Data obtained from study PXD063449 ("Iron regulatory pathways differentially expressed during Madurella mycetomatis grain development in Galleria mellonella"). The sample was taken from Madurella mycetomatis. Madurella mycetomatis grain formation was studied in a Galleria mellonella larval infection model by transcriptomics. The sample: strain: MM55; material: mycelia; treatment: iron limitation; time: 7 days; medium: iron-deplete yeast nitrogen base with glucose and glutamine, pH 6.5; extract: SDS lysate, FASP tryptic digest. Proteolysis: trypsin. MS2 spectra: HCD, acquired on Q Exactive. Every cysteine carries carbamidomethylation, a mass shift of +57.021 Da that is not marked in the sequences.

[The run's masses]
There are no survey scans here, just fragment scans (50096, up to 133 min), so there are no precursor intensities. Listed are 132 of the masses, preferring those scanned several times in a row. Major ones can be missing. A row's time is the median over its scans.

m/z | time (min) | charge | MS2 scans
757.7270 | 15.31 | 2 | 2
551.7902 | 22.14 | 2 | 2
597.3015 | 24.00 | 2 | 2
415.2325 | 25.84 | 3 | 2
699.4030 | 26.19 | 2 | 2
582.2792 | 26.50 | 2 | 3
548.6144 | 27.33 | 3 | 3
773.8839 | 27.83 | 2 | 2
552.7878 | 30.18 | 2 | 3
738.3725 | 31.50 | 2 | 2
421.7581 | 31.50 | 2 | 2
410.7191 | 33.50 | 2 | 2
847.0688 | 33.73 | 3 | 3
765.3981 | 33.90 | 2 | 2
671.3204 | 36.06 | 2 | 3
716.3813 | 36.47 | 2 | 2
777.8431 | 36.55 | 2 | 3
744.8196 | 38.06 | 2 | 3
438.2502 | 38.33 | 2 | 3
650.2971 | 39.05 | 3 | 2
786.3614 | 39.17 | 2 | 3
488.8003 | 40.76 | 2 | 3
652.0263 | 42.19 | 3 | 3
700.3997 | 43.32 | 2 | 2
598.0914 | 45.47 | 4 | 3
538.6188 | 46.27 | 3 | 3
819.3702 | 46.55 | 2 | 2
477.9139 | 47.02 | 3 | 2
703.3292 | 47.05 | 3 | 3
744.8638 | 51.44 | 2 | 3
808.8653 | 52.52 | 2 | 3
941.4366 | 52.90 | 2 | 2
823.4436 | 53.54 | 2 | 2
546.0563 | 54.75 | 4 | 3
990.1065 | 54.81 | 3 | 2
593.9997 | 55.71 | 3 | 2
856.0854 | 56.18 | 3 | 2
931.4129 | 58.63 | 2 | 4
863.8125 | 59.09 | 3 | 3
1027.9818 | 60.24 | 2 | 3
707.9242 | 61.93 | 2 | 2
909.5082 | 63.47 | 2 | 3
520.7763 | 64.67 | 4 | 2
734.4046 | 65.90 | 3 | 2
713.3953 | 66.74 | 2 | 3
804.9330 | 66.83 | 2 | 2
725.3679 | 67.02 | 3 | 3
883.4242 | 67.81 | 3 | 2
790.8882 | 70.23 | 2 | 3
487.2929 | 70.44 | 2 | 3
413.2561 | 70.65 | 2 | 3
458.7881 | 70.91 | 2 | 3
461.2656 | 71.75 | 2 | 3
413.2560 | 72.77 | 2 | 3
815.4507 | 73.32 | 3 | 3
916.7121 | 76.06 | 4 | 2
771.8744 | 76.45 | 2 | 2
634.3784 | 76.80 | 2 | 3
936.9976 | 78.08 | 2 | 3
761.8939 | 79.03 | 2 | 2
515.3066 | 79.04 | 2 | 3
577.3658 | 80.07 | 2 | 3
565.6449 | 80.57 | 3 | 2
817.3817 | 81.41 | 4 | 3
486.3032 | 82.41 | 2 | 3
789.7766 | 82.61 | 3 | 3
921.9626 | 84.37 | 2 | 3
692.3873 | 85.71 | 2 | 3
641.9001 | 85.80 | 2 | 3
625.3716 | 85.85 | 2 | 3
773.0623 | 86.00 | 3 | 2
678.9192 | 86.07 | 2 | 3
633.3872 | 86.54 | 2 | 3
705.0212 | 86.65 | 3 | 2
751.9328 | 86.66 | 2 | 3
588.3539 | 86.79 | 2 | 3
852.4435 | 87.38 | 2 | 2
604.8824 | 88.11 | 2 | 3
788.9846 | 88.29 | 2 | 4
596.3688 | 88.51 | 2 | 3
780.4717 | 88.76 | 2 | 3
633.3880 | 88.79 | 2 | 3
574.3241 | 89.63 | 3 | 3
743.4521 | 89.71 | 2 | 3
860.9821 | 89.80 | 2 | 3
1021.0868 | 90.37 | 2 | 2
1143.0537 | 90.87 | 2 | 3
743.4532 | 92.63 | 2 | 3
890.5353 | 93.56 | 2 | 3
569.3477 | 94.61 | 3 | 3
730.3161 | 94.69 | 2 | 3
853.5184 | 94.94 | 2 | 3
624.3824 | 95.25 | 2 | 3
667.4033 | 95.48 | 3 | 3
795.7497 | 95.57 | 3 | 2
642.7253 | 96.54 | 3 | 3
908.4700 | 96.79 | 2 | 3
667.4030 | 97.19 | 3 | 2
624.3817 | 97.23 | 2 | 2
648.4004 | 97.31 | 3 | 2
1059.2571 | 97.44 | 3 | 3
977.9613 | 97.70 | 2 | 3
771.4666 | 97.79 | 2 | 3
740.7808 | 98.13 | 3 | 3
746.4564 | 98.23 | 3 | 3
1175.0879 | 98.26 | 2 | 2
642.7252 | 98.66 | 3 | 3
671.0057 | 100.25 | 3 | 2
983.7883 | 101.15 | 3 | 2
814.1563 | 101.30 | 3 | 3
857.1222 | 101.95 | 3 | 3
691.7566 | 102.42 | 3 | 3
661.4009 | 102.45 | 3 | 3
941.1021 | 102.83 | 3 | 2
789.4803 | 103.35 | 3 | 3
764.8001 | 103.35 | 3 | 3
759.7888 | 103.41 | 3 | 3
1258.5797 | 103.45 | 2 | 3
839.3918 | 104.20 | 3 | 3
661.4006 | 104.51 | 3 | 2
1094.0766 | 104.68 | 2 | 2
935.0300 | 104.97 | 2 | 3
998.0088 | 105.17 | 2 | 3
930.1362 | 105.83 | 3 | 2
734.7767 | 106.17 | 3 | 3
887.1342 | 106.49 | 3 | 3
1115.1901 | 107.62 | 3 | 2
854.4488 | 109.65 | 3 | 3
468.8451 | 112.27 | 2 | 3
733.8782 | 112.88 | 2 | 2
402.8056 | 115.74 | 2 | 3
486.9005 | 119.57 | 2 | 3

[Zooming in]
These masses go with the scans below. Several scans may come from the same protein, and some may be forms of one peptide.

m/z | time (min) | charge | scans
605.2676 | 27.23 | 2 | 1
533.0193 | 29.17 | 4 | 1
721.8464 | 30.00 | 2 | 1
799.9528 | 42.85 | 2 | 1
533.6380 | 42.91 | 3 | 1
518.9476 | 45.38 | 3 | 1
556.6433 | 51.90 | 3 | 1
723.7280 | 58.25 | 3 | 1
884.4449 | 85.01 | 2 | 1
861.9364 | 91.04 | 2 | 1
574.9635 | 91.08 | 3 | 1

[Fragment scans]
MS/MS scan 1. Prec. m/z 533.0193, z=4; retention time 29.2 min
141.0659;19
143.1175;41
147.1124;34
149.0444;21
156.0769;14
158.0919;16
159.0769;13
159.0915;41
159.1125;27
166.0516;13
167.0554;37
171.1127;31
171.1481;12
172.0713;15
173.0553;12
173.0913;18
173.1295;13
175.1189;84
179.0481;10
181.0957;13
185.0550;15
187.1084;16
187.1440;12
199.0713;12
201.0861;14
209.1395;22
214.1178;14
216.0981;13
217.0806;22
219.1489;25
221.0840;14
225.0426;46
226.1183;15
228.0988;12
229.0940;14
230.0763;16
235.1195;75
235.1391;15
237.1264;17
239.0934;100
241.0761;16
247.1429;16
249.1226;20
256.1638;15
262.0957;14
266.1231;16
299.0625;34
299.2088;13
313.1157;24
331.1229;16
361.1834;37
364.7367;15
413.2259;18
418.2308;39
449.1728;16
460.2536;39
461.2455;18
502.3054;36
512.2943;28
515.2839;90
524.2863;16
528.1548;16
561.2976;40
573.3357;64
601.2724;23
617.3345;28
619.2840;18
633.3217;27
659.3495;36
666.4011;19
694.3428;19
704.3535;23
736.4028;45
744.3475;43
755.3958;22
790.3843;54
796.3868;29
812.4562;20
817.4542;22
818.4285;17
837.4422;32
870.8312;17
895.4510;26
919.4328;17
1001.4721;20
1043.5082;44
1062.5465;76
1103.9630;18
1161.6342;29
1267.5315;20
Proposed sequence: unassigned

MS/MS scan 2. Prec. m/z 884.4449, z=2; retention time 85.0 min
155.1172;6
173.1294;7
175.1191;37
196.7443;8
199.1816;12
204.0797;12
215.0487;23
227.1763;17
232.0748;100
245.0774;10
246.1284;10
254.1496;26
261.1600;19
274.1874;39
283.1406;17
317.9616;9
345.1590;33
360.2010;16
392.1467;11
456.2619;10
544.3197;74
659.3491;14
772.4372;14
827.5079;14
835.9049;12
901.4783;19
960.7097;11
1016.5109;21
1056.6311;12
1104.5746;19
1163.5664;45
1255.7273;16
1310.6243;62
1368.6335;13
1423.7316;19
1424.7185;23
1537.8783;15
Proposed sequence: ACIIFFDEIDAIGGAR (90%)
What each peak is:
m/z 175.1191: y1
m/z 199.1816: int(II-CO)
m/z 204.0797: a2
m/z 227.1763: int(II)
m/z 232.0748: b2
m/z 245.0774: int(DE)
m/z 261.1600: int(IF)
m/z 345.1590: b3
m/z 360.2010: y4
m/z 392.1467: int(FDE)
m/z 456.2619: y5-NH3
m/z 544.3197: y6
m/z 659.3491: y7
m/z 772.4372: y8
m/z 901.4783: y9
m/z 1016.5109: y10
m/z 1163.5664: y11
m/z 1310.6243: y12
m/z 1423.7316: y13

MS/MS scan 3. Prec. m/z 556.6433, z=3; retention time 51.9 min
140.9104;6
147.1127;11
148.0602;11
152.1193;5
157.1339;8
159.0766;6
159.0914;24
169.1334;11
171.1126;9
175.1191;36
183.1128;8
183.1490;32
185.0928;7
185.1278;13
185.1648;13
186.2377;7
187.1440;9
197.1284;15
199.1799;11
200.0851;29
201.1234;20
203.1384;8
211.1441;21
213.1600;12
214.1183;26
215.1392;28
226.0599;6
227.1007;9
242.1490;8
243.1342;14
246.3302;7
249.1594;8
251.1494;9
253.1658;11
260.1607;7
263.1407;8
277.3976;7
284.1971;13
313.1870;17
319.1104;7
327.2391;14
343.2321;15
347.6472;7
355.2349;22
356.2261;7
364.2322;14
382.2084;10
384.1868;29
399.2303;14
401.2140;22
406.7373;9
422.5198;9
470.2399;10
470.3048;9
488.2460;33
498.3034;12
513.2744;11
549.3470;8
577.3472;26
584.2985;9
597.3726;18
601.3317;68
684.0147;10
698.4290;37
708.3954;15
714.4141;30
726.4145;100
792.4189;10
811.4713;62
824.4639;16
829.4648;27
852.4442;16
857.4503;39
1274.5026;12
Proposed sequence: LREVVEMPLLSPER (99%)
What each peak is:
m/z 175.1191: y1
m/z 183.1128: int(LS-H2O)
m/z 183.1490: int(PL-CO)
m/z 185.0928: int(SP)
m/z 201.1234: int(LS)
m/z 211.1441: int(PL)
m/z 227.1007: int(PE)
m/z 253.1658: b2-NH3
m/z 382.2084: b3-NH3
m/z 384.1868: y3-NH3
m/z 401.2140: y3
m/z 470.2399: y4-H2O
m/z 470.3048: a4
m/z 488.2460: y4
m/z 498.3034: b4
m/z 584.2985: y5-NH3
m/z 597.3726: b5
m/z 601.3317: y5
m/z 714.4141: y6
m/z 726.4145: b6
m/z 811.4713: y7
m/z 829.4648: a7
m/z 857.4503: b7

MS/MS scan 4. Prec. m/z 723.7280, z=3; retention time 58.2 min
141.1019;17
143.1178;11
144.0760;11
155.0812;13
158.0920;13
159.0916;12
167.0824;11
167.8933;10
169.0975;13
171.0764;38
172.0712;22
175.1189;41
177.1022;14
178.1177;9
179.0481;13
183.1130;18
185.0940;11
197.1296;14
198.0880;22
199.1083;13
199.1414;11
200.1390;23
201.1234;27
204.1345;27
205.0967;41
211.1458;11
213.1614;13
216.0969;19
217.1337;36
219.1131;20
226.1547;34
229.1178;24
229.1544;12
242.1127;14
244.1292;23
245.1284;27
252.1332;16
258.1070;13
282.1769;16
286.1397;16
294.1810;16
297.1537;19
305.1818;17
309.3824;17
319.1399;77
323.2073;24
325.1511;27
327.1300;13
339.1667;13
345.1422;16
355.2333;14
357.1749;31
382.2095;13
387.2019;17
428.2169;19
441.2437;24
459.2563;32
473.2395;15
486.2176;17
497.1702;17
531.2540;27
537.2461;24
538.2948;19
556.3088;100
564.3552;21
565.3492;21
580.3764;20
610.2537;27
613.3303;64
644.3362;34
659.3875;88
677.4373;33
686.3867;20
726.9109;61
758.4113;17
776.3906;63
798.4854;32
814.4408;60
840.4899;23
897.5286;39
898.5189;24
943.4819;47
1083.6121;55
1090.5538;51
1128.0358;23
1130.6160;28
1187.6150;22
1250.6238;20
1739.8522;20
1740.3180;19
Proposed sequence: FGNLGIDPPKGALLYGPPGTGK (90%)
What each peak is:
m/z 177.1022: a2
m/z 198.0880: int(GTG-H2O)
m/z 204.1345: y2
m/z 205.0967: b2
m/z 216.0969: int(GTG)
m/z 252.1332: int(GPP)
m/z 286.1397: int(GID)
m/z 305.1818: y3
m/z 319.1399: b3
m/z 323.2073: int(PPK)
m/z 355.2333: int(GALL)
m/z 441.2437: y5-H2O
m/z 459.2563: y5
m/z 538.2948: y6-H2O
m/z 556.3088: y6
m/z 613.3303: y7
m/z 726.9109: y15 2+
m/z 776.3906: y8
m/z 1130.6160: y12

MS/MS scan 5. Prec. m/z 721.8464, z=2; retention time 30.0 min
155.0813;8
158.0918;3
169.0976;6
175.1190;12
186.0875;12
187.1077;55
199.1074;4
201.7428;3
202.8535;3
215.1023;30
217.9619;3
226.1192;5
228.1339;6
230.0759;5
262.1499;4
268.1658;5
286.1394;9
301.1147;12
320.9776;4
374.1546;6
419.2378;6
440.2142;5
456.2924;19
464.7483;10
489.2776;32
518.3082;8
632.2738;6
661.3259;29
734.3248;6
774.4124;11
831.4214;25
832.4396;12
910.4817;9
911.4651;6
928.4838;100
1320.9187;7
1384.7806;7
Proposed sequence: DVANDPGLGDVQSR (99%)
What each peak is:
m/z 155.0813: int(PG)
m/z 158.0918: y1-NH3
m/z 175.1190: y1
m/z 186.0875: int(AN)
m/z 187.1077: a2
m/z 215.1023: b2
m/z 228.1339: int(VQ)
m/z 230.0759: int(ND)
m/z 262.1499: y2
m/z 268.1658: int(PGL)
m/z 286.1394: b3
m/z 301.1147: int(AND)
m/z 440.2142: int(PGLGD)
m/z 464.7483: y9 2+
m/z 489.2776: y4
m/z 661.3259: y6
m/z 774.4124: y7
m/z 910.4817: y9-H2O
m/z 911.4651: y9-NH3
m/z 928.4838: y9

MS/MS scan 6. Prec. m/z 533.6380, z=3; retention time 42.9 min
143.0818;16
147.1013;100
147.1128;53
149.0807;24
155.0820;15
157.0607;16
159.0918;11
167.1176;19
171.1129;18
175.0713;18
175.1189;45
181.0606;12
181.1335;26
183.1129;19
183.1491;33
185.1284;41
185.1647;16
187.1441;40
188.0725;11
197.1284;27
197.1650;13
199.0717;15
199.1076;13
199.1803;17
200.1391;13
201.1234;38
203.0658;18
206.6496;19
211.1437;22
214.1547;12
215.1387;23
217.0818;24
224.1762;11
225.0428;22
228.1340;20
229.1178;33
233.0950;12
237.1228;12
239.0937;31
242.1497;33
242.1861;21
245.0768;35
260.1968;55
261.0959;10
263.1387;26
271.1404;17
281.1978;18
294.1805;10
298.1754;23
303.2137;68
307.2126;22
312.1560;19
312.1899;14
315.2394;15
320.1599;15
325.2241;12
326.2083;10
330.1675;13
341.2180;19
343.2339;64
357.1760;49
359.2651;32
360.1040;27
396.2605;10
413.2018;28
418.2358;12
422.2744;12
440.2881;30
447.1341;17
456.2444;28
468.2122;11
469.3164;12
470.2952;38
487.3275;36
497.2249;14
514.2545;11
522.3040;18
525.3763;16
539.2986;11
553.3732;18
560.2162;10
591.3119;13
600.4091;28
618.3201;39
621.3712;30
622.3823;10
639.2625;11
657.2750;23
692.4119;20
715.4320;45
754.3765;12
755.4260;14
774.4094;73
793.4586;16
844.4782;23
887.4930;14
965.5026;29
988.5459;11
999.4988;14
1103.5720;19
Proposed sequence: KITPLSDEDIQVLK (99%)
What each peak is:
m/z 147.1128: y1
m/z 224.1762: b2-H2O
m/z 242.1861: b2
m/z 260.1968: y2
m/z 298.1754: int(PLS)
m/z 312.1899: b6-NH3 2+
m/z 315.2394: a3
m/z 325.2241: b3-H2O
m/z 326.2083: b3-NH3
m/z 341.2180: int(IQV)
m/z 343.2339: b3
m/z 357.1760: int(DIQ)
m/z 359.2651: y3
m/z 360.1040: int(DED)
m/z 413.2018: int(PLSD)
m/z 422.2744: b4-H2O
m/z 440.2881: b4
m/z 447.1341: int(SDED)
m/z 456.2444: int(DIQV)
m/z 469.3164: y4-H2O
m/z 470.2952: y4-NH3
m/z 487.3275: y4
m/z 525.3763: a5
m/z 553.3732: b5
m/z 600.4091: y5
m/z 657.2750: int(PLSDED)
m/z 715.4320: y6
m/z 755.4260: b7
m/z 844.4782: y7
m/z 999.4988: b9

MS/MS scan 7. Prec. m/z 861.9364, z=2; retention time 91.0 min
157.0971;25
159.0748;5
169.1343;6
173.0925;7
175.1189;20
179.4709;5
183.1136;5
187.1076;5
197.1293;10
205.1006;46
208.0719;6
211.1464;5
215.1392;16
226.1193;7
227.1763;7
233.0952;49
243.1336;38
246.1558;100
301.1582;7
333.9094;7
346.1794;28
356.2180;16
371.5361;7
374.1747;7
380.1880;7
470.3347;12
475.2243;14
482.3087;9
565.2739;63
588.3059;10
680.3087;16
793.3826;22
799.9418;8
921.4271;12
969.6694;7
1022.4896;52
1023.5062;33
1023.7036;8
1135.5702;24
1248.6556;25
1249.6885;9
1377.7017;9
Proposed sequence: TMLELITQLDGFDAR (99%)
What each peak is:
m/z 175.1189: y1
m/z 197.1293: int(IT-H2O)
m/z 205.1006: a2
m/z 215.1392: int(IT)
m/z 227.1763: int(LI)
m/z 233.0952: b2
m/z 243.1336: int(LE)
m/z 246.1558: y2
m/z 346.1794: b3
m/z 356.2180: int(LEL)
m/z 374.1747: int(MLE)
m/z 475.2243: b4
m/z 565.2739: y5
m/z 588.3059: b5
m/z 793.3826: y7
m/z 1022.4896: y9
m/z 1135.5702: y10
m/z 1248.6556: y11
m/z 1377.7017: y12

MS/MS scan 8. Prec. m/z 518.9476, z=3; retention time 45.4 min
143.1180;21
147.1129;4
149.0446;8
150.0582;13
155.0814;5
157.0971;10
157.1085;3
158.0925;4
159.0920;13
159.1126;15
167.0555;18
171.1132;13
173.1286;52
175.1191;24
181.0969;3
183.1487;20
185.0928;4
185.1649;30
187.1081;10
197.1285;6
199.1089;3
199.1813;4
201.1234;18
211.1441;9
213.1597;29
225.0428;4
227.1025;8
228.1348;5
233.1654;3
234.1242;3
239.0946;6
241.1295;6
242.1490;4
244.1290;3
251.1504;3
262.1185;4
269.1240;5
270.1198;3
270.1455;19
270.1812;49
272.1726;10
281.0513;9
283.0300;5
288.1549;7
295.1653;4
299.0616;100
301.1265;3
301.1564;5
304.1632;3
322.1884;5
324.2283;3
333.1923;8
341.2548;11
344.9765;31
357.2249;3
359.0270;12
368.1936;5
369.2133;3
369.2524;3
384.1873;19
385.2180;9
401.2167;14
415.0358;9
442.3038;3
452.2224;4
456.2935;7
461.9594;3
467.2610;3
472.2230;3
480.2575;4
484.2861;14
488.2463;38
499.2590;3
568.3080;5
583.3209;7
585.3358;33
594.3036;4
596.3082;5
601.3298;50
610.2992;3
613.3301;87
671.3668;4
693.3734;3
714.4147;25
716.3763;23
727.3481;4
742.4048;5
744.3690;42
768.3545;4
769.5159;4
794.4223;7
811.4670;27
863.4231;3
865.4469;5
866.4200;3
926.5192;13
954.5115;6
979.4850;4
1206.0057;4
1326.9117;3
Relative to scan 3, the neutral mass is about 113.09 Da lighter. Shared peaks include scan 3's y1, y3, y4, y5, y6 and y7. Shifted by that mass: that scan's b4 to 385.2180 (b3 here), b5 to 484.2861 (b4 here), b6 to 613.3301 (b5 here), b7 to 744.3690 (b6 here).
Proposed sequence: REVVEMPLLSPER (99%)
What each peak is:
m/z 157.1085: y1-H2O
m/z 158.0925: y1-NH3
m/z 175.1191: y1
m/z 269.1240: b2-NH3
m/z 304.1632: y2
m/z 324.2283: int(PLL)
m/z 357.2249: a3
m/z 368.1936: b3-NH3
m/z 384.1873: y3-NH3
m/z 385.2180: b3
m/z 401.2167: y3
m/z 456.2935: a4
m/z 467.2610: b4-NH3
m/z 484.2861: b4
m/z 488.2463: y4
m/z 583.3209: y5-H2O
m/z 585.3358: a5
m/z 596.3082: b5-NH3
m/z 601.3298: y5
m/z 613.3301: b5
m/z 714.4147: y6
m/z 716.3763: a6
m/z 727.3481: b6-NH3
m/z 744.3690: b6
m/z 811.4670: y7
m/z 954.5115: b8

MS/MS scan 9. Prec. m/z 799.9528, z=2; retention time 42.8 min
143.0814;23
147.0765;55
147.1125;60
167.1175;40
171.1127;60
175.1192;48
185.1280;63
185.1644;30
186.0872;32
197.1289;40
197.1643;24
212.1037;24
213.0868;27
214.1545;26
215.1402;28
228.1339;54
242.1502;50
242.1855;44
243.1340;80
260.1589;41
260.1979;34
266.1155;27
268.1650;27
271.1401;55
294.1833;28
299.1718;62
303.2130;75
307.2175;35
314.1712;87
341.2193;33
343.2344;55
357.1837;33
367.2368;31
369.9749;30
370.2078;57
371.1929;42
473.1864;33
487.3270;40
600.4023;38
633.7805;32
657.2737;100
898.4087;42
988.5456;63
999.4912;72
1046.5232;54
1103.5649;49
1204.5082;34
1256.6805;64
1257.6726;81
Same neutral mass as scan 6, in a different charge state and at about the same time. The peaks in common include that scan's b2, b3, b9, y1, y2, y4 and y5.
Proposed sequence: KITPLSDEDIQVLK (99%)
What each peak is:
m/z 147.1125: y1
m/z 242.1855: b2
m/z 260.1979: y2
m/z 341.2193: int(IQV)
m/z 343.2344: b3
m/z 473.1864: int(DEDI)
m/z 487.3270: y4
m/z 600.4023: y5
m/z 657.2737: int(PLSDED)
m/z 999.4912: b9
m/z 1046.5232: y9
m/z 1256.6805: y11

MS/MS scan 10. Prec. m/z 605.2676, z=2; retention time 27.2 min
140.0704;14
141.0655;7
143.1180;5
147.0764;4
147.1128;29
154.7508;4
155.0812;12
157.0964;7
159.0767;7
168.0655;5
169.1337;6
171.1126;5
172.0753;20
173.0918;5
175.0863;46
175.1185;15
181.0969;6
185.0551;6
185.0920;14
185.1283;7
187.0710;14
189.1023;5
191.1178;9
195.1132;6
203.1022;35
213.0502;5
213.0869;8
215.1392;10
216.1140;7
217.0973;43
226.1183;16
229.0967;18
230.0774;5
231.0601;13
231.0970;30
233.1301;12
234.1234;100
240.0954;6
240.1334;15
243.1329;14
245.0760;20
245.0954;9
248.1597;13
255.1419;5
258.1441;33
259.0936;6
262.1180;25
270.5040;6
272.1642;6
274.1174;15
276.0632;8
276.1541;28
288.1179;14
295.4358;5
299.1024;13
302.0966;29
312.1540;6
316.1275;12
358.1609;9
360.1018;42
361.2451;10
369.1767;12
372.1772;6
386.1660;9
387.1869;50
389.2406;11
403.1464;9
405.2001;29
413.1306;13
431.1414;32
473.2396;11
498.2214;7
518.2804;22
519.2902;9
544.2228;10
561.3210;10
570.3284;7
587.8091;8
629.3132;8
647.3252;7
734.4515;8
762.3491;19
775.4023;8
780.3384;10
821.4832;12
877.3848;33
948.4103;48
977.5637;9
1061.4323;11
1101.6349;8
Proposed sequence: NFADDEIEEK (99%)
What each peak is:
m/z 147.1128: y1
m/z 234.1234: a2
m/z 245.0954: b2-NH3
m/z 258.1441: y2-H2O
m/z 262.1180: b2
m/z 276.1541: y2
m/z 302.0966: int(ADD)
m/z 316.1275: b3-NH3
m/z 358.1609: int(DEI)
m/z 360.1018: int(DDE)
m/z 372.1772: int(EIE)
m/z 387.1869: y3-H2O
m/z 405.2001: y3
m/z 431.1414: int(ADDE)
m/z 518.2804: y4
m/z 629.3132: y5-H2O
m/z 647.3252: y5
m/z 762.3491: y6
m/z 877.3848: y7
m/z 948.4103: y8

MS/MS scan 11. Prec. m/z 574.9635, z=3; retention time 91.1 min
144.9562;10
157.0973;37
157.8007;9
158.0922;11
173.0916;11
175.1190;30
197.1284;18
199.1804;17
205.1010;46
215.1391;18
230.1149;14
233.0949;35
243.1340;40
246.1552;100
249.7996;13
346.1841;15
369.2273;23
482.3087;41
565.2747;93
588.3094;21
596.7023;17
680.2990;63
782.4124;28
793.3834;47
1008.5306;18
The same neutral mass as scan 7, at another charge and at about the same time. Recurring here: that scan's b2, b3, b5, y1, y2, y5 and y7.
Proposed sequence: TMLELITQLDGFDAR (99%)
What each peak is:
m/z 158.0922: y1-NH3
m/z 175.1190: y1
m/z 197.1284: int(IT-H2O)
m/z 205.1010: a2
m/z 215.1391: int(IT)
m/z 230.1149: int(TQ)
m/z 233.0949: b2
m/z 243.1340: int(LE)
m/z 246.1552: y2
m/z 346.1841: b3
m/z 565.2747: y5
m/z 588.3094: b5
m/z 680.2990: y6
m/z 793.3834: y7

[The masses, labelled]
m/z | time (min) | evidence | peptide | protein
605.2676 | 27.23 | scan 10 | NFADDEIEEK | 26S proteasome regulatory subunit 7 homolog (A0A175WBA2)
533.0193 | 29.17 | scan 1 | unknown | -
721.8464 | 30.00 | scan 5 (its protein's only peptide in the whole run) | DVANDPGLGDVQSR | Peroxin 22-like protein (A0A175VPH5) (rests on one peptide)
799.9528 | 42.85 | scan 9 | KITPLSDEDIQVLK | 26S proteasome regulatory subunit 7 homolog (A0A175WBA2)
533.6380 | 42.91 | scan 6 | KITPLSDEDIQVLK | 26S proteasome regulatory subunit 7 homolog (A0A175WBA2)
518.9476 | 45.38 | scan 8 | REVVEMPLLSPER | 26S proteasome regulatory subunit 7 homolog (A0A175WBA2)
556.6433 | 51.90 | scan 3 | LREVVEMPLLSPER | 26S proteasome regulatory subunit 7 homolog (A0A175WBA2)
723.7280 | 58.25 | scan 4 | FGNLGIDPPKGALLYGPPGTGK | 26S proteasome regulatory subunit 7 homolog (A0A175WBA2)
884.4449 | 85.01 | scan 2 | ACIIFFDEIDAIGGAR | 26S proteasome regulatory subunit 7 homolog (A0A175WBA2)
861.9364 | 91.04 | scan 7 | TMLELITQLDGFDAR | 26S proteasome regulatory subunit 7 homolog (A0A175WBA2)
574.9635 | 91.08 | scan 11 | TMLELITQLDGFDAR | 26S proteasome regulatory subunit 7 homolog (A0A175WBA2)

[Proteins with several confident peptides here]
- Scans 2, 3, 4, 6, 7, 8, 9, 10 and 11: 7 peptides of 26S proteasome regulatory subunit 7 homolog (MMYC01_202595, A0A175WBA2). These scans cover residues 15-38, 193-228, 275-290 and 304-318 of its 439 residues.